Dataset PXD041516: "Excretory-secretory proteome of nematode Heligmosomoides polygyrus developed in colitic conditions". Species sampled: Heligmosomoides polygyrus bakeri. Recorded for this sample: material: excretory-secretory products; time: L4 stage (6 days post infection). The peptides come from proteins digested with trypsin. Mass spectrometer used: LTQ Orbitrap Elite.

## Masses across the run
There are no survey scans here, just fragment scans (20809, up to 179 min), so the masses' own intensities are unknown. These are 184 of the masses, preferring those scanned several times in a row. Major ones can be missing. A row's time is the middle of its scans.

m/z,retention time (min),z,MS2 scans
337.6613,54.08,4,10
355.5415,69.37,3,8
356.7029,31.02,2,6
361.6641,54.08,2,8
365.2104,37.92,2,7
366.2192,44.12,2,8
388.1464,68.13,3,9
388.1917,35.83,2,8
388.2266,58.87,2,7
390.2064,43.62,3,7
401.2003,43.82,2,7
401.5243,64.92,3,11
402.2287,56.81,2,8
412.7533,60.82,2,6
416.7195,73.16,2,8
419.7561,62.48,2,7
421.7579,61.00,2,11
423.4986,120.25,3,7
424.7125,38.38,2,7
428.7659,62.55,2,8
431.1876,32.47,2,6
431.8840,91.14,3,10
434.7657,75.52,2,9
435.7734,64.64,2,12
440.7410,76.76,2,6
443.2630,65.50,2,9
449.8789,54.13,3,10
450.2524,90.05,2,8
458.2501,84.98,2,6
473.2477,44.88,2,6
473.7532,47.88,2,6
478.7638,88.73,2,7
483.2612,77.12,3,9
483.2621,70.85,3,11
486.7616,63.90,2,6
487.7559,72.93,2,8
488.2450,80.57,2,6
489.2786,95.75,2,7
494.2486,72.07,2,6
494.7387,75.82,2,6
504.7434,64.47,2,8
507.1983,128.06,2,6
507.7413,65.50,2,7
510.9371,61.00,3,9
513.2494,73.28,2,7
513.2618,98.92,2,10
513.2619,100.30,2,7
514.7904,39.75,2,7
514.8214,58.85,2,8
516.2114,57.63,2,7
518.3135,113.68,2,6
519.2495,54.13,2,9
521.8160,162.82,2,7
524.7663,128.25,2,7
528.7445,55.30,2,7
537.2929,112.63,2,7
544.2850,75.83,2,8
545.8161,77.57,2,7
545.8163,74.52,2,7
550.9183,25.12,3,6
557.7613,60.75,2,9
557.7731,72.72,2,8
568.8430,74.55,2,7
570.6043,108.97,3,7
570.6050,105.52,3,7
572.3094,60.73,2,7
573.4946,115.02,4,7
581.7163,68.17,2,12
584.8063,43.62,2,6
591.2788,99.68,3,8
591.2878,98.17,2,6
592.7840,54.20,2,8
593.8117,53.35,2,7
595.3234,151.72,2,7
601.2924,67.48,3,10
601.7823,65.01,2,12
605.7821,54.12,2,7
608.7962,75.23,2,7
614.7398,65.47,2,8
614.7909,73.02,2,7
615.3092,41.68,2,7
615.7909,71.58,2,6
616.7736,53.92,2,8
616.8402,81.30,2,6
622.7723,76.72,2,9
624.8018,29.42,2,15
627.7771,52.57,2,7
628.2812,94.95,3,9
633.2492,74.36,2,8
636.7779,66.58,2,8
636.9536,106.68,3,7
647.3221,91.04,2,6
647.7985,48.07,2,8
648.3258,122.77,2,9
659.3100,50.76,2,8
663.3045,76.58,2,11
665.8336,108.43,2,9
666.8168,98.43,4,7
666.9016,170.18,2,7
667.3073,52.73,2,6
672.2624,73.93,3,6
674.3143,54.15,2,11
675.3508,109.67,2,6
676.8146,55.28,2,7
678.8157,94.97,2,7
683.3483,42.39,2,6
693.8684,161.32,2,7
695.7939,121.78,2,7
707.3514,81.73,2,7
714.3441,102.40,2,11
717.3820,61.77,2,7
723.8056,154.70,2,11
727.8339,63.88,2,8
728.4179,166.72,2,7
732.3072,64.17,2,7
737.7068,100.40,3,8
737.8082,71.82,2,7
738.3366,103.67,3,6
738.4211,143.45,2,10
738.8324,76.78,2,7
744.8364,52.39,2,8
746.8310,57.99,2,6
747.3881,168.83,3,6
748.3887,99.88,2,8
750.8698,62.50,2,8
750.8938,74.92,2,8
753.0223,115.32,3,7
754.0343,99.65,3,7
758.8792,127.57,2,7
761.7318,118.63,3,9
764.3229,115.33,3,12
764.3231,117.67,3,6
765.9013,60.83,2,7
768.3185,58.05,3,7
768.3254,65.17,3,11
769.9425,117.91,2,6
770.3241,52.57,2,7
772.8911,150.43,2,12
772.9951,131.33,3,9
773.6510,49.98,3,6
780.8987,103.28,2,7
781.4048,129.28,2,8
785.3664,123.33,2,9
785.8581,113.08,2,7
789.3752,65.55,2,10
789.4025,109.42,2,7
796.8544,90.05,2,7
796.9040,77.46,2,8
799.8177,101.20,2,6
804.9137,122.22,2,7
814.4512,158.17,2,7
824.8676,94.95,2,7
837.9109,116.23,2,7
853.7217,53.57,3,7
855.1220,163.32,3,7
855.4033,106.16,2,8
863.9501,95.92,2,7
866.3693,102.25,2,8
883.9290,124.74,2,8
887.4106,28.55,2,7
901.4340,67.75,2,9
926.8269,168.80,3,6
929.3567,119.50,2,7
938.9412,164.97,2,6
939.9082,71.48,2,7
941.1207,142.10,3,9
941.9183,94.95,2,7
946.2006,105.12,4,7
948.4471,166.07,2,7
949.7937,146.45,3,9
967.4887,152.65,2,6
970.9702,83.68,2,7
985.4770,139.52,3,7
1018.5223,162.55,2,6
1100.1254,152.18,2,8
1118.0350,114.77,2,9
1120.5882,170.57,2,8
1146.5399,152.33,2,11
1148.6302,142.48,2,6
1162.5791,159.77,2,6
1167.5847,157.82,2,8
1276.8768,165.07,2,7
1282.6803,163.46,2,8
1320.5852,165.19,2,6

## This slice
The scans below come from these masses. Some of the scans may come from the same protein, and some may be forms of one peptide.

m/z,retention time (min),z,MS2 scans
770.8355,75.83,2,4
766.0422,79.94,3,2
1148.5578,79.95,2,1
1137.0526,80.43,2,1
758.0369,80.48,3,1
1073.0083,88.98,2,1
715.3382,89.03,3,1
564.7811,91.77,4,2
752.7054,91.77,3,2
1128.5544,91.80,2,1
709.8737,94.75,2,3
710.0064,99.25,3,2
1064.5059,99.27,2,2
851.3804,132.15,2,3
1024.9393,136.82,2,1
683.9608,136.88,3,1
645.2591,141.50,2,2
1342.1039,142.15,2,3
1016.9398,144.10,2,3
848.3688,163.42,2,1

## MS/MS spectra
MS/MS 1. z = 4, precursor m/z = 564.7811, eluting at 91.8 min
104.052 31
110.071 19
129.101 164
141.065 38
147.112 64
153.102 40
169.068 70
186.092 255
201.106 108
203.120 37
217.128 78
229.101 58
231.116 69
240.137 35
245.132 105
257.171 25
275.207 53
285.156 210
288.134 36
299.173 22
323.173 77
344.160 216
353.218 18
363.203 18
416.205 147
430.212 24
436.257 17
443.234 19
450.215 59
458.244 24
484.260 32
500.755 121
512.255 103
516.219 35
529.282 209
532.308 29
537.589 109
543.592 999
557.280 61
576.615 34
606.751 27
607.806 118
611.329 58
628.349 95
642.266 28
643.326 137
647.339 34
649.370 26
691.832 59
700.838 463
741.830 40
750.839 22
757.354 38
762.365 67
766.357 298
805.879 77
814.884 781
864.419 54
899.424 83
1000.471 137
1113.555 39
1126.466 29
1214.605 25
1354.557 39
Top hit: ANVMLVPMDATITHDDDAAKK - 0.99
From: a variant or close relative of Venom allergen/ancylostoma secreted protein-like 7 isoform 3 (G4XWX6)
Assigned peaks: 104.05 (immonium M) | 110.07 (immonium H) | 129.10 (y1-H2O) | 147.11 (y1) | 201.11 (PM-CO internal) | 203.12 (VM-CO internal) | 229.10 (PM internal) | 231.12 (VM internal) | 245.13 (ML internal) | 275.21 (y2) | 285.16 (b3) | 450.22 (y8++) | 458.24 (NVML internal) | 512.26 (b5-NH3) | 529.28 (b5) | 532.31 (y5) | 543.59 (y15+++) | 557.28 (y10++) | 576.62 (y16+++) | 607.81 (y11++) | 611.33 (b6-NH3) | 628.35 (b6) | 643.33 (y12++) | 647.34 (y6) | 691.83 (y13-H2O++) | 700.84 (y13++) | 757.35 (y14-H2O++) | 762.37 (y7) | 766.36 (y14++) | 805.88 (y15-H2O++) | 814.88 (y15++) | 864.42 (y16++) | 899.42 (y8) | 1000.47 (y9) | 1113.56 (y10) | 1214.61 (y11)

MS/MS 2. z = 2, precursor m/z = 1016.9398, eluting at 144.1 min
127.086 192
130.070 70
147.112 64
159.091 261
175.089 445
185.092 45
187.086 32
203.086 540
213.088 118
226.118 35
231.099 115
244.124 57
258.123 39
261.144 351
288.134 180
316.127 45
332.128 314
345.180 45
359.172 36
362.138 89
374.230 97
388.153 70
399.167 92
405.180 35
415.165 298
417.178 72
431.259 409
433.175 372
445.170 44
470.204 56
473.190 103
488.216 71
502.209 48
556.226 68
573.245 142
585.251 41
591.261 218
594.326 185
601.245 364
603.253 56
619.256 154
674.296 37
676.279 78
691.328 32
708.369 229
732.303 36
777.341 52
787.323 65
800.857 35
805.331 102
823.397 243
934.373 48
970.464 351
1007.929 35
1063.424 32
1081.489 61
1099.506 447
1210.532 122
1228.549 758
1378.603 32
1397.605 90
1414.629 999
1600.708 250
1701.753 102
Top hit: AMETWWEEFDNYGLNK - 0.99
From: a variant or close relative of Venom allergen/ancylostoma secreted protein-like 7 isoform 3 (G4XWX6)
Assigned peaks: 147.11 (y1) | 159.09 (immonium W) | 175.09 (a2) | 203.09 (b2) | 213.09 (ET-H2O internal) | 231.10 (ET internal) | 288.13 (TW internal) | 316.13 (WE internal) | 332.13 (b3) | 362.14 (MET internal) | 399.17 (ETW-H2O internal) | 405.18 (a4) | 415.17 (b4-H2O) | 417.18 (ETW internal) | 431.26 (y4) | 433.18 (b4) | 445.17 (WEE internal) | 502.21 (WWE internal) | 591.26 (a5) | 594.33 (y5) | 601.25 (b5-H2O) | 603.25 (ETWW internal) | 619.26 (b5) | 708.37 (y6) | 777.34 (a6) | 787.32 (b6-H2O) | 800.86 (y12++) | 805.33 (b6) | 823.40 (y7) | 934.37 (b7) | 970.46 (y8) | 1007.93 (prec-H2O++) | 1063.42 (b8) | 1081.49 (y9-H2O) | 1099.51 (y9) | 1210.53 (y10-H2O) | 1228.55 (y10) | 1397.61 (y11-NH3) | 1414.63 (y11) | 1600.71 (y12) | 1701.75 (y13)

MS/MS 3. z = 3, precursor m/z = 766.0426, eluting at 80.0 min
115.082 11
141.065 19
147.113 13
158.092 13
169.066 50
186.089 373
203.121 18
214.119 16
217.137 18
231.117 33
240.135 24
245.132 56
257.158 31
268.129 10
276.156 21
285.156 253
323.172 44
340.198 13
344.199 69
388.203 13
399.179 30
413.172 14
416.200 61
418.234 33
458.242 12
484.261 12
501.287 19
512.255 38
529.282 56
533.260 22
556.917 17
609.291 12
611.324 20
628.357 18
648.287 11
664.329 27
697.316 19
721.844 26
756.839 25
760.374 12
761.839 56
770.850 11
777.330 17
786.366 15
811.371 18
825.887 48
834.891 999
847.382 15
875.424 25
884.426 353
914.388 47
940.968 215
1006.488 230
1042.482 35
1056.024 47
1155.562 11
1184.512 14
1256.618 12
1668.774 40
Top hit: ANVMLVPEDATIKHEDDAAEK - 0.99
From: a variant or close relative of Venom allergen/ancylostoma secreted protein-like 7 isoform 3 (G4XWX6)
Assigned peaks: 147.11 (y1) | 158.09 (a2) | 186.09 (b2) | 203.12 (VM-CO internal) | 214.12 (NV internal) | 217.14 (ML-CO internal) | 231.12 (VM internal) | 245.13 (ML internal) | 257.16 (a3) | 268.13 (b3-NH3) | 276.16 (y2) | 285.16 (b3) | 344.20 (VML internal) | 388.20 (a4) | 413.17 (PEDA internal) | 416.20 (b4) | 418.23 (y4) | 458.24 (NVML internal) | 501.29 (a5) | 512.26 (b5-NH3) | 529.28 (b5) | 533.26 (y5) | 611.32 (b6-NH3) | 628.36 (b6) | 648.29 (y6) | 664.33 (y12++) | 721.84 (y13++) | 760.37 (prec-NH3+++) | 777.33 (y7) | 786.37 (y14++) | 825.89 (y15-H2O++) | 834.89 (y15++) | 875.42 (y16-H2O++) | 884.43 (y16++) | 914.39 (y8) | 940.97 (y17++) | 1006.49 (y18++) | 1042.48 (y9) | 1056.02 (y19++) | 1155.56 (y10) | 1256.62 (y11) | 1668.77 (y15)

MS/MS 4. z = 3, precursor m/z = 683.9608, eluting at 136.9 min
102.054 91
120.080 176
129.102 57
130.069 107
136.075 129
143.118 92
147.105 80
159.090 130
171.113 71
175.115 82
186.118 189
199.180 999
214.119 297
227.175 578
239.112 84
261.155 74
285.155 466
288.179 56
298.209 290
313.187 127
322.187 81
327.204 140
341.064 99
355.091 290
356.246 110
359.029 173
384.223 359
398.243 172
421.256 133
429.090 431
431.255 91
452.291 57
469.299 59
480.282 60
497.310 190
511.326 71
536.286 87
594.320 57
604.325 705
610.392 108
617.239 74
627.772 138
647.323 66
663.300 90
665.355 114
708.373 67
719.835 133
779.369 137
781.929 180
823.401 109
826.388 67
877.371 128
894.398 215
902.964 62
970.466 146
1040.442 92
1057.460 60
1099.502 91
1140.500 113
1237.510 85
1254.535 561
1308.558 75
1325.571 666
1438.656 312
Top hit: AM[+15.9949]ETWWEEFDNYGLNK via the M+1 peak - 0.55 or AMETW[+15.9949]WEEFDNYGLNK via the M+1 peak - 0.30
From: a variant or close relative of Venom allergen/ancylostoma secreted protein-like 7 isoform 3 (G4XWX6)
Assigned peaks, assuming the first: 102.05 (immonium E) | 120.08 (immonium F) | 129.10 (y1-H2O) | 136.08 (immonium Y) | 159.09 (immonium W) | 261.16 (y2) | 431.26 (y4) | 594.32 (y5) | 617.24 (b5-H2O) | 708.37 (y6) | 823.40 (y7) | 970.47 (y8) | 1099.50 (y9)

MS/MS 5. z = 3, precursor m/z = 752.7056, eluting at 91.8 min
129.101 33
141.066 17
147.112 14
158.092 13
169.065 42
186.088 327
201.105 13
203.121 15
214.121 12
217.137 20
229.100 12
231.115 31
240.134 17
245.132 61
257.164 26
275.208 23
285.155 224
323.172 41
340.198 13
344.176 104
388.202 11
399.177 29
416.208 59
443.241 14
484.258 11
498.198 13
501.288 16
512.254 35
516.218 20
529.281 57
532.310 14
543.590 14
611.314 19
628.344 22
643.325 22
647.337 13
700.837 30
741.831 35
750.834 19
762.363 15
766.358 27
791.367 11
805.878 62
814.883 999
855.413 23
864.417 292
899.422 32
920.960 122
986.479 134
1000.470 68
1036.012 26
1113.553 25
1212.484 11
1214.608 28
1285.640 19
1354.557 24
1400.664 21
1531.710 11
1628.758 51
The same neutral mass as scan 1, in a different charge state and at about the same time. The peaks in common include scan 1's y9, y10, y11, y12++, y13++, y14++, y15++ and y16++.
Top hit: ANVMLVPMDATITHDDDAAKK - 0.99
From: a variant or close relative of Venom allergen/ancylostoma secreted protein-like 7 isoform 3 (G4XWX6)
Assigned peaks: 129.10 (y1-H2O) | 147.11 (y1) | 158.09 (a2) | 186.09 (b2) | 201.11 (PM-CO internal) | 203.12 (VM-CO internal) | 214.12 (NV internal) | 217.14 (ML-CO internal) | 229.10 (PM internal) | 231.12 (VM internal) | 245.13 (ML internal) | 257.16 (a3) | 275.21 (y2) | 285.16 (b3) | 501.29 (a5) | 512.25 (b5-NH3) | 529.28 (b5) | 532.31 (y5) | 628.34 (b6) | 643.33 (y12++) | 647.34 (y6) | 700.84 (y13++) | 762.36 (y7) | 766.36 (y14++) | 805.88 (y15-H2O++) | 814.88 (y15++) | 855.41 (y16-H2O++) | 864.42 (y16++) | 899.42 (y8) | 920.96 (y17++) | 986.48 (y18++) | 1000.47 (y9) | 1036.01 (y19++) | 1113.55 (y10) | 1214.61 (y11) | 1285.64 (y12) | 1400.66 (y13) | 1531.71 (y14) | 1628.76 (y15)

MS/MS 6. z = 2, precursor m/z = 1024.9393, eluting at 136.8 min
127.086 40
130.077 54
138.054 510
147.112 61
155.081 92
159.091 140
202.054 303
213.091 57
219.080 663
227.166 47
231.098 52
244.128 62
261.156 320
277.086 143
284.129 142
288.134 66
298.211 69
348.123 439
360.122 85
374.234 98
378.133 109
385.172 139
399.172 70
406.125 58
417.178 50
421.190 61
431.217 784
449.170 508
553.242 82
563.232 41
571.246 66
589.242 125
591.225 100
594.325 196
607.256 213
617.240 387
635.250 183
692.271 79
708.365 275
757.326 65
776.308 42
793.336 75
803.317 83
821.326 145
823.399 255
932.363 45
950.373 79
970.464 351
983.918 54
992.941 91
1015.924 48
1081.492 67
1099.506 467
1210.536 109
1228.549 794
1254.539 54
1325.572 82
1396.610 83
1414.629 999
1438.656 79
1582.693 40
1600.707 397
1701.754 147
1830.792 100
Compared with scan 2, the neutral mass is about 16.00 Da heavier. Recurring here: scan 2's y6, y7, y8, y9, y10, y11, y12 and y13. Moved by the same mass: scan 2's b2 to 219.08, b3 to 348.12, b4 to 449.17, b5 to 635.25, b6 to 821.33.
Top hit: AM[+15.9949]ETWWEEFDNYGLNK - 0.99
From: a variant or close relative of Venom allergen/ancylostoma secreted protein-like 7 isoform 3 (G4XWX6)
Assigned peaks: 147.11 (y1) | 155.08 (b2-CH4SO) | 159.09 (immonium W) | 219.08 (b2) | 231.10 (ET internal) | 244.13 (y2-NH3) | 261.16 (y2) | 277.09 (M[+15.9949]E internal) | 288.13 (TW internal) | 348.12 (b3) | 360.12 (M[+15.9949]ET-H2O internal) | 378.13 (M[+15.9949]ET internal) | 385.17 (b4-CH4SO) | 417.18 (ETW internal) | 449.17 (b4) | 594.33 (y5) | 607.26 (a5) | 617.24 (b5-H2O) | 635.25 (b5) | 708.37 (y6) | 757.33 (b6-CH4SO) | 793.34 (a6) | 803.32 (b6-H2O) | 821.33 (b6) | 823.40 (y7) | 932.36 (b7-H2O) | 950.37 (b7) | 970.46 (y8) | 992.94 (prec-CH4SO++) | 1015.92 (prec-H2O++) | 1081.49 (y9-H2O) | 1099.51 (y9) | 1210.54 (y10-H2O) | 1228.55 (y10) | 1396.61 (y11-H2O) | 1414.63 (y11) | 1582.69 (y12-H2O) | 1600.71 (y12) | 1701.75 (y13) | 1830.79 (y14)

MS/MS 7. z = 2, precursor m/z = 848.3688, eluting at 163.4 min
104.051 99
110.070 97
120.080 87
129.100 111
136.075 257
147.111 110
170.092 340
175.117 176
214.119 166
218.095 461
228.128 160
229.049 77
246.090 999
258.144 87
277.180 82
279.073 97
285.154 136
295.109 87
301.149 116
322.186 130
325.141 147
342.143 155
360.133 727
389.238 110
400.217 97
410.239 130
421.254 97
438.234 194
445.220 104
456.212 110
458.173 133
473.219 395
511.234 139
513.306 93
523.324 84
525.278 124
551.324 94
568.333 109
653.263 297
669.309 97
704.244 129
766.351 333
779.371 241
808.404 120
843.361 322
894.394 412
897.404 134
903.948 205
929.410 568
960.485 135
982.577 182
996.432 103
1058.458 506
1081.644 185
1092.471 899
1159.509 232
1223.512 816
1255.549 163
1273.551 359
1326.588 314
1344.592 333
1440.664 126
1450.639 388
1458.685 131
Top hit: NMNLMYYIC[+45.9877]DIEK - 0.99
From: a variant or close relative of Venom allergen/ancylostoma secreted protein-like 7 isoform 3 (G4XWX6)
Assigned peaks: 104.05 (immonium M) | 136.08 (immonium Y) | 147.11 (y1) | 218.10 (a2) | 246.09 (b2) | 258.14 (y2-H2O) | 295.11 (MY internal) | 360.13 (b3) | 389.24 (y3) | 445.22 (a4) | 458.17 (MYY internal) | 473.22 (b4) | 653.26 (y5) | 766.35 (y6) | 929.41 (y7) | 1092.47 (y8) | 1223.51 (y9) | 1450.64 (y11)

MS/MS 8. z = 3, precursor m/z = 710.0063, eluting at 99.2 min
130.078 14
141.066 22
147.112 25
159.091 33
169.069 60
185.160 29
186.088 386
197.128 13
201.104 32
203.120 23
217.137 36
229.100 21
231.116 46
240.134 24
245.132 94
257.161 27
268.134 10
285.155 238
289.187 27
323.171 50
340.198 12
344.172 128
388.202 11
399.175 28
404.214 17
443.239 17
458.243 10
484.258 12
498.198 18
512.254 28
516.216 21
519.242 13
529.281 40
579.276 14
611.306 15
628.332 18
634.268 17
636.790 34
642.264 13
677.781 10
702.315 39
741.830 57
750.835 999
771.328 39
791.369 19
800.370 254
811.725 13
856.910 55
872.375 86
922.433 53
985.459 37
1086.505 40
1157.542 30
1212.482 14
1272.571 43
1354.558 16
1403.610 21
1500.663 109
Relative to scan 5, the neutral mass is about 128.10 Da lighter. Recurring here: scan 5's b2, b3, b5 and y1. Moved by the same mass: scan 5's y5 to 404.21 (y4 here), y6 to 519.24 (y5 here), y7 to 634.27 (y6 here), y8 to 771.33 (y7 here), y9 to 872.38 (y8 here).
Top hit: ANVMLVPMDATITHDDDAAK - 0.99
From: a variant or close relative of Venom allergen/ancylostoma secreted protein-like 7 isoform 3 (G4XWX6)
Assigned peaks: 147.11 (y1) | 186.09 (b2) | 197.13 (VP internal) | 201.10 (PM-CO internal) | 203.12 (VM-CO internal) | 217.14 (ML-CO internal) | 229.10 (PM internal) | 231.12 (VM internal) | 245.13 (ML internal) | 257.16 (a3) | 285.16 (b3) | 289.19 (y3) | 404.21 (y4) | 458.24 (NVML internal) | 512.25 (b5-NH3) | 516.22 (PMDAT internal) | 519.24 (y5) | 529.28 (b5) | 579.28 (y11++) | 634.27 (y6) | 636.79 (y12++) | 702.32 (y13++) | 741.83 (y14-H2O++) | 750.84 (y14++) | 771.33 (y7) | 791.37 (y15-H2O++) | 800.37 (y15++) | 856.91 (y16++) | 872.38 (y8) | 922.43 (y17++) | 985.46 (y9) | 1086.51 (y10) | 1157.54 (y11) | 1272.57 (y12) | 1403.61 (y13) | 1500.66 (y14)

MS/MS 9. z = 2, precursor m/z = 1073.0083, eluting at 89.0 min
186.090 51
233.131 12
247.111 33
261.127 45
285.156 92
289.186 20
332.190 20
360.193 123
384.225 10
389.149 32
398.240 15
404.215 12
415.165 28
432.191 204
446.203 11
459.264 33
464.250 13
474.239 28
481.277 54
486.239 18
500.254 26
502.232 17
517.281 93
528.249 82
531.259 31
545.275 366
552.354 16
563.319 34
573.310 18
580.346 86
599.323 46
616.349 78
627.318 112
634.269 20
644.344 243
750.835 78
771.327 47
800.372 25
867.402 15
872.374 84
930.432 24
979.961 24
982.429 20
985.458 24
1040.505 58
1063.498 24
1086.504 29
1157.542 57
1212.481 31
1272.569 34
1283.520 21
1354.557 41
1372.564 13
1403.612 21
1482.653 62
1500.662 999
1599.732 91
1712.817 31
Top hit: ANVM[+15.9949]LVPMDATITHDDDAAK via the M+1 peak - 0.99
From: a variant or close relative of Venom allergen/ancylostoma secreted protein-like 7 isoform 3 (G4XWX6)
Assigned peaks: 186.09 (b2) | 233.13 (M[+15.9949]L-CO internal) | 247.11 (VM[+15.9949] internal) | 261.13 (M[+15.9949]L internal) | 285.16 (b3) | 289.19 (y3) | 360.19 (VM[+15.9949]L internal) | 404.22 (y4) | 415.17 (b4-NH3) | 432.19 (b4) | 459.26 (VM[+15.9949]LV internal) | 474.24 (NVM[+15.9949]L internal) | 481.28 (b5-CH4SO) | 517.28 (a5) | 528.25 (b5-NH3) | 545.28 (b5) | 580.35 (b6-CH4SO) | 616.35 (a6) | 627.32 (b6-NH3) | 634.27 (y6) | 644.34 (b6) | 750.84 (y14++) | 771.33 (y7) | 800.37 (y15++) | 872.37 (y8) | 930.43 (y17++) | 979.96 (y18++) | 985.46 (y9) | 1040.51 (prec-CH4SO++) | 1063.50 (prec-H2O++) | 1086.50 (y10) | 1157.54 (y11) | 1272.57 (y12) | 1403.61 (y13) | 1482.65 (y14-H2O) | 1500.66 (y14) | 1599.73 (y15) | 1712.82 (y16)

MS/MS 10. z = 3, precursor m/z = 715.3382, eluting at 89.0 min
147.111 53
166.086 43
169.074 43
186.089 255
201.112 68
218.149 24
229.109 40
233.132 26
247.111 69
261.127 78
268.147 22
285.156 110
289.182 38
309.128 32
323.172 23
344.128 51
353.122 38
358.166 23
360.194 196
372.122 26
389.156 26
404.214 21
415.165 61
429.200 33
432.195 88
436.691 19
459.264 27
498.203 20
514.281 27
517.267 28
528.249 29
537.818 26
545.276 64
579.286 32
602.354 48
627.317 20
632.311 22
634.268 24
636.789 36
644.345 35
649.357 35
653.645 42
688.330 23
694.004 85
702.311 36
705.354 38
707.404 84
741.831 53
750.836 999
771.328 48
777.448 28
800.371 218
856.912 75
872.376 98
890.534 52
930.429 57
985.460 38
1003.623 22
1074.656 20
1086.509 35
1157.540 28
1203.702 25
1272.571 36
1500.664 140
Compared with scan 8, this peptide measures about 16.00 Da heavier. Shared peaks include that scan's y11, y12, y12++, y13++, y14, y14++, y15++ and y16++. Shifted by that mass, divided by the ion's charge: that scan's b5 to 545.28, y17++ to 930.43.
Top hit: ANVM[+15.9949]LVPMDATITHDDDAAK - 0.99
From: a variant or close relative of Venom allergen/ancylostoma secreted protein-like 7 isoform 3 (G4XWX6)
Assigned peaks: 147.11 (y1) | 186.09 (b2) | 218.15 (y2) | 233.13 (M[+15.9949]L-CO internal) | 247.11 (VM[+15.9949] internal) | 261.13 (M[+15.9949]L internal) | 285.16 (b3) | 309.13 (y6-NH3++) | 344.13 (PMD internal) | 360.19 (VM[+15.9949]L internal) | 404.21 (y4) | 415.17 (b4-NH3) | 432.20 (b4) | 436.69 (y8++) | 459.26 (VM[+15.9949]LV internal) | 528.25 (b5-NH3) | 545.28 (b5) | 627.32 (b6-NH3) | 634.27 (y6) | 636.79 (y12++) | 644.35 (b6) | 653.65 (y18+++) | 694.00 (prec-CH4SO+++) | 702.31 (y13++) | 741.83 (y14-H2O++) | 750.84 (y14++) | 771.33 (y7) | 800.37 (y15++) | 856.91 (y16++) | 872.38 (y8) | 930.43 (y17++) | 985.46 (y9) | 1086.51 (y10) | 1157.54 (y11) | 1272.57 (y12) | 1500.66 (y14)

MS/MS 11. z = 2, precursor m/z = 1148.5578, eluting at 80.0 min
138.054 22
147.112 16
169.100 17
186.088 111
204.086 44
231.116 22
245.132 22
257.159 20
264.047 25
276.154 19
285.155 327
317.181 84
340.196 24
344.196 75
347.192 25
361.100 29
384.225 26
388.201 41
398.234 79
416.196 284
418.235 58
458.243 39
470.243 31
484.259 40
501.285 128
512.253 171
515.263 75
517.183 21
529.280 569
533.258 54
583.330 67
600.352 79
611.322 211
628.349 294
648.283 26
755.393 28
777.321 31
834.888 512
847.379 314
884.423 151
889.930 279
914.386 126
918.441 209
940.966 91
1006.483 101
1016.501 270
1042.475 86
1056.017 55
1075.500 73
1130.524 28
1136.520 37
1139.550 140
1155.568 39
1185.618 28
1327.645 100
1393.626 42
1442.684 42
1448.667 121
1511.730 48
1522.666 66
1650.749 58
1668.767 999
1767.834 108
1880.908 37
Same neutral mass as scan 3, at another charge and at about the same time. The peaks in common include that scan's y9, y10, y15, y15++, y16++, y17++, y18++ and y19++.
Top hit: ANVMLVPEDATIKHEDDAAEK - 0.99
From: a variant or close relative of Venom allergen/ancylostoma secreted protein-like 7 isoform 3 (G4XWX6)
Assigned peaks: 147.11 (y1) | 186.09 (b2) | 231.12 (VM internal) | 245.13 (ML internal) | 257.16 (a3) | 276.15 (y2) | 285.16 (b3) | 347.19 (y3) | 388.20 (a4) | 416.20 (b4) | 418.24 (y4) | 458.24 (NVML internal) | 501.29 (a5) | 512.25 (b5-NH3) | 529.28 (b5) | 533.26 (y5) | 600.35 (a6) | 611.32 (b6-NH3) | 628.35 (b6) | 648.28 (y6) | 777.32 (y7) | 834.89 (y15++) | 884.42 (y16++) | 914.39 (y8) | 940.97 (y17++) | 1006.48 (y18++) | 1042.48 (y9) | 1056.02 (y19++) | 1075.50 (b20++) | 1139.55 (prec-H2O++) | 1155.57 (y10) | 1327.65 (y12) | 1442.68 (y13) | 1650.75 (y15-H2O) | 1668.77 (y15) | 1767.83 (y16) | 1880.91 (y17)

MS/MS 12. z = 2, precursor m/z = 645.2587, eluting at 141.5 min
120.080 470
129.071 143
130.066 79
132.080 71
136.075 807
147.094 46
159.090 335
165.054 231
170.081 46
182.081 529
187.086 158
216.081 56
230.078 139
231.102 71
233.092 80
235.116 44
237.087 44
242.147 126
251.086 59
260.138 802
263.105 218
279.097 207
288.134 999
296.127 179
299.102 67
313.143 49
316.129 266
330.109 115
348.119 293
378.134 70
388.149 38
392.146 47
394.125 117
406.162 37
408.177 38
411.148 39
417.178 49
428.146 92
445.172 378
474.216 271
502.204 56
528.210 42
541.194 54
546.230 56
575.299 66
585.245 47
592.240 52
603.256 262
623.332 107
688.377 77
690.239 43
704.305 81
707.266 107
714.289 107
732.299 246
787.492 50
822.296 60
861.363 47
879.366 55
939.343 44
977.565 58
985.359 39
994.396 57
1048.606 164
Top hit: TWWEEFDNY - 0.99
From: a variant or close relative of Venom allergen/ancylostoma secreted protein-like 7 isoform 3 (G4XWX6)
Assigned peaks: 120.08 (immonium F) | 136.08 (immonium Y) | 159.09 (immonium W) | 182.08 (y1) | 230.08 (DN internal) | 260.14 (a2) | 279.10 (y2-NH3) | 288.13 (b2) | 296.13 (y2) | 316.13 (WE internal) | 388.15 (EEF-H2O internal) | 392.15 (EFD internal) | 394.13 (y3-NH3) | 406.16 (EEF internal) | 411.15 (y3) | 445.17 (WEE internal) | 474.22 (b3) | 502.20 (WWE internal) | 541.19 (y4-NH3) | 585.25 (b4-H2O) | 592.24 (WEEF internal) | 603.26 (b4) | 704.31 (a5) | 714.29 (b5-H2O) | 732.30 (b5) | 861.36 (b6-H2O) | 879.37 (b6) | 985.36 (y7-NH3) | 994.40 (b7)

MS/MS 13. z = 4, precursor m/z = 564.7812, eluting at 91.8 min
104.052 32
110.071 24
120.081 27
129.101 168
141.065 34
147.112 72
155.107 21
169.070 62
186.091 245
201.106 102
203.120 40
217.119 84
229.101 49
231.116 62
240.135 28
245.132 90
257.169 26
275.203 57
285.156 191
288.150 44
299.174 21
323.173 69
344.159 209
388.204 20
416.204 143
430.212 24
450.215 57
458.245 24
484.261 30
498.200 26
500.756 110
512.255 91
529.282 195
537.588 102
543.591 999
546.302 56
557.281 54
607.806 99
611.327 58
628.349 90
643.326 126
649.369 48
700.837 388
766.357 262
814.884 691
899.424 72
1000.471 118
The same precursor as scan 1 and at about the same time. Shared peaks include that scan's y9, y10++, y11++, y12++, y13++, y14++, y15++ and y15+++.
Top hit: ANVMLVPMDATITHDDDAAKK - 0.99
From: a variant or close relative of Venom allergen/ancylostoma secreted protein-like 7 isoform 3 (G4XWX6)
Assigned peaks: 104.05 (immonium M) | 110.07 (immonium H) | 129.10 (y1-H2O) | 147.11 (y1) | 201.11 (PM-CO internal) | 203.12 (VM-CO internal) | 229.10 (PM internal) | 231.12 (VM internal) | 245.13 (ML internal) | 285.16 (b3) | 450.22 (y8++) | 458.25 (NVML internal) | 512.26 (b5-NH3) | 529.28 (b5) | 543.59 (y15+++) | 557.28 (y10++) | 607.81 (y11++) | 611.33 (b6-NH3) | 628.35 (b6) | 643.33 (y12++) | 700.84 (y13++) | 766.36 (y14++) | 814.88 (y15++) | 899.42 (y8) | 1000.47 (y9)

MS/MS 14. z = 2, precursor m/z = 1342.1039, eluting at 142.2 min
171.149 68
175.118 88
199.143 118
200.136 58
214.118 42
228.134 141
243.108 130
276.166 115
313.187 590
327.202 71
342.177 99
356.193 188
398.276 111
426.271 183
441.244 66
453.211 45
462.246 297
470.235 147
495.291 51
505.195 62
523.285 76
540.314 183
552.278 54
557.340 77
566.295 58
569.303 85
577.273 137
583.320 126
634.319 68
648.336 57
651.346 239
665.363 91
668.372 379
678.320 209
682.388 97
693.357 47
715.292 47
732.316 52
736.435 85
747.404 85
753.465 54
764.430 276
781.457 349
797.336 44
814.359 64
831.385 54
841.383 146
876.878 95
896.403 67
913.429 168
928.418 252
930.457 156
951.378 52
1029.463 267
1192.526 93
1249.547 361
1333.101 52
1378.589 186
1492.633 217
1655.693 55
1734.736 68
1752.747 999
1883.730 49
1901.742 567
Top hit: VVNLNQLC[+45.9877]PYNEGYTSYTDWTR via the M+1 peak - 0.99
From: a variant or close relative of Venom allergen/ancylostoma secreted protein-like 7 isoform 3 (G4XWX6)
Assigned peaks: 171.15 (a2) | 175.12 (y1) | 199.14 (b2) | 214.12 (VN internal) | 228.13 (NL internal) | 243.11 (NQ internal) | 276.17 (y2) | 313.19 (b3) | 327.20 (VNL internal) | 342.18 (NLN internal) | 356.19 (LNQ internal) | 398.28 (a4) | 426.27 (b4) | 441.24 (VNLN internal) | 462.25 (y3) | 470.24 (NLNQ internal) | 523.29 (b5-NH3) | 540.31 (b5) | 577.27 (y4) | 651.35 (b6-NH3) | 668.37 (b6) | 678.32 (y5) | 753.47 (a7) | 764.43 (b7-NH3) | 781.46 (b7) | 841.38 (y6) | 876.88 (y14++) | 913.43 (b8-NH3) | 928.42 (y7) | 930.46 (b8) | 951.38 (y15++) | 1029.46 (y8) | 1192.53 (y9) | 1249.55 (y10) | 1378.59 (y11) | 1492.63 (y12) | 1655.69 (y13) | 1734.74 (y14-H2O) | 1752.75 (y14) | 1883.73 (y15-H2O) | 1901.74 (y15)

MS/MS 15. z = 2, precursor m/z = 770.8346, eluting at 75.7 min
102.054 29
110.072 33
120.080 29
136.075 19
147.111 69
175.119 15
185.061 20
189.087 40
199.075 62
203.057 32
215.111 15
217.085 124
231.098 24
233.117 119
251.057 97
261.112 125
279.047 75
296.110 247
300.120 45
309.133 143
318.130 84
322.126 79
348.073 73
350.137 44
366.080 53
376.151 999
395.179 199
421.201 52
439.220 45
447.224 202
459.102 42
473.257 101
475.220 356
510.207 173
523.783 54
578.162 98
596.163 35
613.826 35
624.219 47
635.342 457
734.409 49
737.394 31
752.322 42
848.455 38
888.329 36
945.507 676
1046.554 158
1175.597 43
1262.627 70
Top hit: EC[+45.9877]SETPNVPVEYK - 0.99
From: a variant or close relative of Venom allergen/ancylostoma secreted protein-like 7 isoform 3 (G4XWX6)
Assigned peaks: 102.05 (a1) | 136.08 (immonium Y) | 147.11 (y1) | 279.05 (b2) | 300.12 (SET-H2O internal) | 318.13 (SET internal) | 348.07 (b3-H2O) | 366.08 (b3) | 439.22 (y3) | 473.26 (y8++) | 523.78 (y9++) | 578.16 (b5-H2O) | 635.34 (y5) | 734.41 (y6) | 848.46 (y7) | 888.33 (b8-H2O) | 945.51 (y8) | 1046.55 (y9) | 1175.60 (y10) | 1262.63 (y11)

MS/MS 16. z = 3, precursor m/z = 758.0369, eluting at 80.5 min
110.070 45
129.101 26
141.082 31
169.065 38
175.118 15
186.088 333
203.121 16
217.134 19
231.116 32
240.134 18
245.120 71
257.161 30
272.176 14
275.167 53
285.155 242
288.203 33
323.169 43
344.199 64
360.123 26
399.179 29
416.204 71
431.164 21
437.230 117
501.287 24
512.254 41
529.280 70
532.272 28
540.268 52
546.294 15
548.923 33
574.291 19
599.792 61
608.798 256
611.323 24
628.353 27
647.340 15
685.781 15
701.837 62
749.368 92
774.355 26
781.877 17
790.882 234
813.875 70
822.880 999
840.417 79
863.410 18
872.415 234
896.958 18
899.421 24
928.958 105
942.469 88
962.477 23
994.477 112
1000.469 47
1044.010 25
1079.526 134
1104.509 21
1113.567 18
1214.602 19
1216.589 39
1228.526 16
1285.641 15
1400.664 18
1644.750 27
Against scan 13, the neutral mass is about 15.99 Da heavier. The peaks in common include scan 13's b3, b5, b6, y8 and y9. Shifted by that mass, divided by the ion's charge: scan 13's y14++ to 774.36, y15++ to 822.88.
Top hit: ANVMLVPM[+15.9949]DATITHDDDAAKK - 0.99
From: a variant or close relative of Venom allergen/ancylostoma secreted protein-like 7 isoform 3 (G4XWX6)
Assigned peaks: 110.07 (immonium H) | 129.10 (y1-H2O) | 186.09 (b2) | 203.12 (VM-CO internal) | 231.12 (VM internal) | 257.16 (a3) | 285.16 (b3) | 344.20 (VML internal) | 360.12 (PM[+15.9949]D internal) | 501.29 (a5) | 512.25 (b5-NH3) | 529.28 (b5) | 611.32 (b6-NH3) | 628.35 (b6) | 647.34 (y6) | 774.36 (y14++) | 790.88 (y15-CH4SO++) | 813.88 (y15-H2O++) | 822.88 (y15++) | 840.42 (y16-CH4SO++) | 863.41 (y16-H2O++) | 872.42 (y16++) | 896.96 (y17-CH4SO++) | 899.42 (y8) | 928.96 (y17++) | 962.48 (y18-CH4SO++) | 994.48 (y18++) | 1000.47 (y9) | 1044.01 (y19++) | 1214.60 (y11) | 1285.64 (y12) | 1400.66 (y13) | 1644.75 (y15)

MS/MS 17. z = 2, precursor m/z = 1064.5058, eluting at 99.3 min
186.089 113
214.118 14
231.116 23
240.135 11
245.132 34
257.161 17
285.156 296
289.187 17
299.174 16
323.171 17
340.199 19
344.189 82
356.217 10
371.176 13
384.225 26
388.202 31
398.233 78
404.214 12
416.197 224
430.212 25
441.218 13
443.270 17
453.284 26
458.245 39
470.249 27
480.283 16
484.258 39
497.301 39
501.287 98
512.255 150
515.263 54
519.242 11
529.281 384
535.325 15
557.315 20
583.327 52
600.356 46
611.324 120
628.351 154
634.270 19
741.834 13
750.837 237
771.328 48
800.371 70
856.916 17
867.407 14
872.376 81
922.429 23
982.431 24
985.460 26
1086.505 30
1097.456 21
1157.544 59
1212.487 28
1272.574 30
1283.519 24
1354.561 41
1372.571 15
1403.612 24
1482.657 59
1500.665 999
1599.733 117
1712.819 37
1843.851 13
Same neutral mass as scan 8, at another charge and at about the same time. Shared peaks include that scan's y11, y12, y13, y14, y14++, y15++, y16++ and y17++.
Top hit: ANVMLVPMDATITHDDDAAK - 0.99
From: a variant or close relative of Venom allergen/ancylostoma secreted protein-like 7 isoform 3 (G4XWX6)
Assigned peaks: 186.09 (b2) | 214.12 (NV internal) | 231.12 (VM internal) | 245.13 (ML internal) | 257.16 (a3) | 285.16 (b3) | 289.19 (y3) | 388.20 (a4) | 404.21 (y4) | 416.20 (b4) | 443.27 (VMLV internal) | 458.25 (NVML internal) | 501.29 (a5) | 512.26 (b5-NH3) | 519.24 (y5) | 529.28 (b5) | 600.36 (a6) | 611.32 (b6-NH3) | 628.35 (b6) | 634.27 (y6) | 741.83 (y14-H2O++) | 750.84 (y14++) | 771.33 (y7) | 800.37 (y15++) | 856.92 (y16++) | 872.38 (y8) | 922.43 (y17++) | 985.46 (y9) | 1086.51 (y10) | 1157.54 (y11) | 1272.57 (y12) | 1403.61 (y13) | 1482.66 (y14-H2O) | 1500.67 (y14) | 1599.73 (y15) | 1712.82 (y16) | 1843.85 (y17)

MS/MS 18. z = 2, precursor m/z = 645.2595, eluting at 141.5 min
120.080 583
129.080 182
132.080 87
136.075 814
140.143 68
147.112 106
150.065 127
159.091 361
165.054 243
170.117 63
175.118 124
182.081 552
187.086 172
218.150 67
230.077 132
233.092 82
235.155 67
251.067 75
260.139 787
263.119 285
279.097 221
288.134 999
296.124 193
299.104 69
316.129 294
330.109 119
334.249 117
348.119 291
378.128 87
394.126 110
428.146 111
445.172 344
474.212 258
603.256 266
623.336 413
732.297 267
Same precursor as scan 12 and at about the same time. Shared peaks include that scan's b2, b3, b4, b5, y1 and y2.
Top hit: TWWEEFDNY - 0.99
From: a variant or close relative of Venom allergen/ancylostoma secreted protein-like 7 isoform 3 (G4XWX6)
Assigned peaks: 120.08 (immonium F) | 136.08 (immonium Y) | 159.09 (immonium W) | 182.08 (y1) | 230.08 (DN internal) | 260.14 (a2) | 279.10 (y2-NH3) | 288.13 (b2) | 296.12 (y2) | 316.13 (WE internal) | 394.13 (y3-NH3) | 445.17 (WEE internal) | 474.21 (b3) | 603.26 (b4) | 732.30 (b5)

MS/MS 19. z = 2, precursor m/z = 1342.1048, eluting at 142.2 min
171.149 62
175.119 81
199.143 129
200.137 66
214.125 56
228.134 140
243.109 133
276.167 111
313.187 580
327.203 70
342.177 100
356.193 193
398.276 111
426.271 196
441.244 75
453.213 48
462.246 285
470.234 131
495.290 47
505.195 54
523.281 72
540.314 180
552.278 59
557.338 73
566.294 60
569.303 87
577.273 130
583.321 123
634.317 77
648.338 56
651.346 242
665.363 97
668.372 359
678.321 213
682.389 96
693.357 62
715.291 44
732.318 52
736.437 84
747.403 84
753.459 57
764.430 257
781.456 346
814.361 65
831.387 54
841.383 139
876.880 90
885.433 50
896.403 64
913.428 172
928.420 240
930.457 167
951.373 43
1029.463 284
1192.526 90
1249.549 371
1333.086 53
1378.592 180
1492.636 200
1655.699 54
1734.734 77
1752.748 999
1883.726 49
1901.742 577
Top hit: VVNLNQLC[+45.9877]PYNEGYTSYTDWTR via the M+1 peak - 0.99
From: a variant or close relative of Venom allergen/ancylostoma secreted protein-like 7 isoform 3 (G4XWX6)
Assigned peaks: 171.15 (a2) | 175.12 (y1) | 199.14 (b2) | 228.13 (NL internal) | 243.11 (NQ internal) | 276.17 (y2) | 313.19 (b3) | 327.20 (VNL internal) | 342.18 (NLN internal) | 356.19 (LNQ internal) | 398.28 (a4) | 426.27 (b4) | 441.24 (VNLN internal) | 462.25 (y3) | 470.23 (NLNQ internal) | 540.31 (b5) | 577.27 (y4) | 651.35 (b6-NH3) | 668.37 (b6) | 678.32 (y5) | 753.46 (a7) | 764.43 (b7-NH3) | 781.46 (b7) | 841.38 (y6) | 876.88 (y14++) | 913.43 (b8-NH3) | 928.42 (y7) | 930.46 (b8) | 951.37 (y15++) | 1029.46 (y8) | 1192.53 (y9) | 1249.55 (y10) | 1333.09 (prec-NH3++) | 1378.59 (y11) | 1492.64 (y12) | 1655.70 (y13) | 1734.73 (y14-H2O) | 1752.75 (y14) | 1883.73 (y15-H2O) | 1901.74 (y15)

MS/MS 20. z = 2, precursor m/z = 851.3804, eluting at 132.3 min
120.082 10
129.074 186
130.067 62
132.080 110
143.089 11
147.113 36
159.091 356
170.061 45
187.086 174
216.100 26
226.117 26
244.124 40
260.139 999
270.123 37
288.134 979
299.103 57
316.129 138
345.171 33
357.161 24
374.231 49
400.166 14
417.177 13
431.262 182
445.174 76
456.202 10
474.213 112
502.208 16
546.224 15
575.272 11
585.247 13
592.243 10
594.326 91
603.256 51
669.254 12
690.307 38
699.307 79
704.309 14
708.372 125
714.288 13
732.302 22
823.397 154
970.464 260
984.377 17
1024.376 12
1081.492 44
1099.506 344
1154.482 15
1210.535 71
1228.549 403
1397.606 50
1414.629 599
Against scan 2, the neutral mass is about 331.12 Da lighter. Recurring here: scan 2's y4, y5, y6, y7, y8, y9, y10 and y11. Moved by the same mass: that scan's b5 to 288.13 (b2 here), b6 to 474.21 (b3 here), b7 to 603.26 (b4 here), b8 to 732.30 (b5 here).
Top hit: TWWEEFDNYGLNK - 0.99
From: a variant or close relative of Venom allergen/ancylostoma secreted protein-like 7 isoform 3 (G4XWX6)
Assigned peaks: 120.08 (immonium F) | 147.11 (y1) | 159.09 (immonium W) | 260.14 (a2) | 270.12 (b2-H2O) | 288.13 (b2) | 316.13 (WE internal) | 431.26 (y4) | 445.17 (WEE internal) | 456.20 (b3-H2O) | 474.21 (b3) | 502.21 (WWE internal) | 585.25 (b4-H2O) | 592.24 (WEEF internal) | 594.33 (y5) | 603.26 (b4) | 699.31 (y11-NH3++) | 704.31 (a5) | 708.37 (y6) | 714.29 (b5-H2O) | 732.30 (b5) | 823.40 (y7) | 970.46 (y8) | 1081.49 (y9-H2O) | 1099.51 (y9) | 1210.54 (y10-H2O) | 1228.55 (y10) | 1397.61 (y11-NH3) | 1414.63 (y11)

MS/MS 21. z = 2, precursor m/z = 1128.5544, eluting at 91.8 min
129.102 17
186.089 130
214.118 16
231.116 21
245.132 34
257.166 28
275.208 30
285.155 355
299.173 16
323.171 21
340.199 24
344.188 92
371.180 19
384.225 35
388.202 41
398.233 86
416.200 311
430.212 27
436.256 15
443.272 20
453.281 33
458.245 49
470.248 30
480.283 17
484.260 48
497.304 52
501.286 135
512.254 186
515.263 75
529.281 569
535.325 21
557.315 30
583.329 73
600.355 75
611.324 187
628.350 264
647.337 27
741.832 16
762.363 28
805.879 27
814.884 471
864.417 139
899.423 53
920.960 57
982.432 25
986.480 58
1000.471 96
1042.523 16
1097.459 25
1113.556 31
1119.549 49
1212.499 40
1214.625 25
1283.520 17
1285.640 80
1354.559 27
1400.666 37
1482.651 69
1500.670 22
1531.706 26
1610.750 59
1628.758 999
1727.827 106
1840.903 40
The same neutral mass as scan 5, at another charge and at about the same time. Shared peaks include scan 5's y12, y13, y14, y15, y15++, y16++, y17++ and y18++.
Top hit: ANVMLVPMDATITHDDDAAKK - 0.99
From: a variant or close relative of Venom allergen/ancylostoma secreted protein-like 7 isoform 3 (G4XWX6)
Assigned peaks: 129.10 (y1-H2O) | 186.09 (b2) | 214.12 (NV internal) | 231.12 (VM internal) | 245.13 (ML internal) | 275.21 (y2) | 285.16 (b3) | 388.20 (a4) | 416.20 (b4) | 443.27 (VMLV internal) | 458.25 (NVML internal) | 501.29 (a5) | 512.25 (b5-NH3) | 529.28 (b5) | 600.36 (a6) | 611.32 (b6-NH3) | 628.35 (b6) | 647.34 (y6) | 762.36 (y7) | 805.88 (y15-H2O++) | 814.88 (y15++) | 864.42 (y16++) | 899.42 (y8) | 920.96 (y17++) | 986.48 (y18++) | 1000.47 (y9) | 1113.56 (y10) | 1119.55 (prec-H2O++) | 1285.64 (y12) | 1400.67 (y13) | 1531.71 (y14) | 1610.75 (y15-H2O) | 1628.76 (y15) | 1727.83 (y16) | 1840.90 (y17)

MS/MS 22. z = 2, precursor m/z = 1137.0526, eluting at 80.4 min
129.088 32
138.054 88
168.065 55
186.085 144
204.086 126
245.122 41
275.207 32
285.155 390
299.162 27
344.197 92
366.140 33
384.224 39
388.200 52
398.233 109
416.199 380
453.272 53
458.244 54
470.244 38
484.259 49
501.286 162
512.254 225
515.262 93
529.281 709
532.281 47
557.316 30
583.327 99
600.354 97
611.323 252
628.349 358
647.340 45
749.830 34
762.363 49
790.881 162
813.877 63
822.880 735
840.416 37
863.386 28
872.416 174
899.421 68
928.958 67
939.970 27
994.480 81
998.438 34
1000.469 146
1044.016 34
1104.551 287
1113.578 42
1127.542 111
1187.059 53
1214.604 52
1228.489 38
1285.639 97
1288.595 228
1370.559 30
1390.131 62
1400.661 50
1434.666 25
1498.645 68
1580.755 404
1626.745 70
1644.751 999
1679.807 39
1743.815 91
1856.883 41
Top hit: ANVMLVPM[+15.9949]DATITHDDDAAKK via the M+1 peak - 0.80 or ANVMLVP[+15.9949]MDATITHDDDAAKK via the M+1 peak - 0.20
From: a variant or close relative of Venom allergen/ancylostoma secreted protein-like 7 isoform 3 (G4XWX6)
Assigned peaks, assuming the first: 186.09 (b2) | 275.21 (y2) | 285.16 (b3) | 388.20 (a4) | 416.20 (b4) | 458.24 (NVML internal) | 501.29 (a5) | 512.25 (b5-NH3) | 529.28 (b5) | 600.35 (a6) | 611.32 (b6-NH3) | 628.35 (b6) | 647.34 (y6) | 762.36 (y7) | 790.88 (y15-CH4SO++) | 813.88 (y15-H2O++) | 822.88 (y15++) | 840.42 (y16-CH4SO++) | 872.42 (y16++) | 899.42 (y8) | 928.96 (y17++) | 994.48 (y18++) | 1000.47 (y9) | 1044.02 (y19++) | 1104.55 (prec-CH4SO++) | 1127.54 (prec-H2O++) | 1214.60 (y11) | 1285.64 (y12) | 1400.66 (y13) | 1580.76 (y15-CH4SO) | 1626.75 (y15-H2O) | 1644.75 (y15) | 1743.82 (y16)

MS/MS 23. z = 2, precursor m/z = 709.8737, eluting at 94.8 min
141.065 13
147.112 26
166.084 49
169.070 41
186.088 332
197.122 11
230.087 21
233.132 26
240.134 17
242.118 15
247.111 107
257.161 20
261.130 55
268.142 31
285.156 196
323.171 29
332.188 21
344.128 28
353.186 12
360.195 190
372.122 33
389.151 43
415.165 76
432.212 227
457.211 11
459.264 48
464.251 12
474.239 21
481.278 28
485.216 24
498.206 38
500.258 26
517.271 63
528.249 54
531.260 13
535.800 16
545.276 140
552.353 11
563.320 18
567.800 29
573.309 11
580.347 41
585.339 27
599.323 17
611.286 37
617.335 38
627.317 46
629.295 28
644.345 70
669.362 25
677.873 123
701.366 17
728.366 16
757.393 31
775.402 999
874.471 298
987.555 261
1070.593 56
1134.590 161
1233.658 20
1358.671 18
Top hit: ANVM[+15.9949]LVPMDATIK - 0.98
From: a variant or close relative of Venom allergen/ancylostoma secreted protein-like 7 isoform 3 (G4XWX6)
Assigned peaks: 147.11 (y1) | 186.09 (b2) | 247.11 (VM[+15.9949] internal) | 257.16 (a3) | 285.16 (b3) | 344.13 (PMD internal) | 360.20 (VM[+15.9949]L internal) | 415.17 (b4-NH3) | 459.26 (VM[+15.9949]LV internal) | 474.24 (NVM[+15.9949]L internal) | 481.28 (b5-CH4SO) | 528.25 (b5-NH3) | 535.80 (y10-CH4SO++) | 545.28 (b5) | 567.80 (y10++) | 580.35 (b6-CH4SO) | 617.34 (y11++) | 627.32 (b6-NH3) | 629.30 (PMDATI internal) | 644.35 (b6) | 677.87 (prec-CH4SO++) | 701.37 (prec-NH3++) | 757.39 (y7-H2O) | 775.40 (y7) | 874.47 (y8) | 987.56 (y9) | 1070.59 (y10-CH4SO) | 1134.59 (y10) | 1233.66 (y11)

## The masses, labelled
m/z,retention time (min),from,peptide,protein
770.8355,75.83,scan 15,EC[+45.9877]SETPNVPVEYK,a variant or close relative of Venom allergen/ancylostoma secreted protein-like 7 isoform 3 (G4XWX6)
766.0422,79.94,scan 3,ANVMLVPEDATIKHEDDAAEK,a variant or close relative of Venom allergen/ancylostoma secreted protein-like 7 isoform 3 (G4XWX6)
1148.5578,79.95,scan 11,ANVMLVPEDATIKHEDDAAEK,a variant or close relative of Venom allergen/ancylostoma secreted protein-like 7 isoform 3 (G4XWX6)
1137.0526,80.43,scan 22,ANVMLVPM[+15.9949]DATITHDDDAAKK via the M+1 peak (site uncertain),a variant or close relative of Venom allergen/ancylostoma secreted protein-like 7 isoform 3 (G4XWX6)
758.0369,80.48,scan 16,ANVMLVPM[+15.9949]DATITHDDDAAKK,a variant or close relative of Venom allergen/ancylostoma secreted protein-like 7 isoform 3 (G4XWX6)
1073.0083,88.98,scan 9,ANVM[+15.9949]LVPMDATITHDDDAAK via the M+1 peak,a variant or close relative of Venom allergen/ancylostoma secreted protein-like 7 isoform 3 (G4XWX6)
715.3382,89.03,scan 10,ANVM[+15.9949]LVPMDATITHDDDAAK,a variant or close relative of Venom allergen/ancylostoma secreted protein-like 7 isoform 3 (G4XWX6)
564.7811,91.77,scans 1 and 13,ANVMLVPMDATITHDDDAAKK,a variant or close relative of Venom allergen/ancylostoma secreted protein-like 7 isoform 3 (G4XWX6)
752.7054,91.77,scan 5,ANVMLVPMDATITHDDDAAKK,a variant or close relative of Venom allergen/ancylostoma secreted protein-like 7 isoform 3 (G4XWX6)
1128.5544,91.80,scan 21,ANVMLVPMDATITHDDDAAKK,a variant or close relative of Venom allergen/ancylostoma secreted protein-like 7 isoform 3 (G4XWX6)
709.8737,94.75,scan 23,ANVM[+15.9949]LVPMDATIK,a variant or close relative of Venom allergen/ancylostoma secreted protein-like 7 isoform 3 (G4XWX6)
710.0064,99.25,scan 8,ANVMLVPMDATITHDDDAAK,a variant or close relative of Venom allergen/ancylostoma secreted protein-like 7 isoform 3 (G4XWX6)
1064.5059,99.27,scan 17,ANVMLVPMDATITHDDDAAK,a variant or close relative of Venom allergen/ancylostoma secreted protein-like 7 isoform 3 (G4XWX6)
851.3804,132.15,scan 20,TWWEEFDNYGLNK,a variant or close relative of Venom allergen/ancylostoma secreted protein-like 7 isoform 3 (G4XWX6)
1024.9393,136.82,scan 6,AM[+15.9949]ETWWEEFDNYGLNK,a variant or close relative of Venom allergen/ancylostoma secreted protein-like 7 isoform 3 (G4XWX6)
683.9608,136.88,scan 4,AM[+15.9949]ETWWEEFDNYGLNK via the M+1 peak (site uncertain),a variant or close relative of Venom allergen/ancylostoma secreted protein-like 7 isoform 3 (G4XWX6)
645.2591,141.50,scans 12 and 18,TWWEEFDNY,a variant or close relative of Venom allergen/ancylostoma secreted protein-like 7 isoform 3 (G4XWX6)
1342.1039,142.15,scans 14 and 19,VVNLNQLC[+45.9877]PYNEGYTSYTDWTR via the M+1 peak,a variant or close relative of Venom allergen/ancylostoma secreted protein-like 7 isoform 3 (G4XWX6)
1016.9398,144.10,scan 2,AMETWWEEFDNYGLNK,a variant or close relative of Venom allergen/ancylostoma secreted protein-like 7 isoform 3 (G4XWX6)
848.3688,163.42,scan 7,NMNLMYYIC[+45.9877]DIEK,a variant or close relative of Venom allergen/ancylostoma secreted protein-like 7 isoform 3 (G4XWX6)

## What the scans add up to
- Scans 1, 2, 3, 4, 5, 6, 7, 8, 9, 10, 11, 12, 13, 14, 15, 16, 17, 18, 19, 20, 21, 22 and 23: 10 peptides of Venom allergen/ancylostoma secreted protein-like 7 isoform 3 (G4XWX6) or of its close relatives.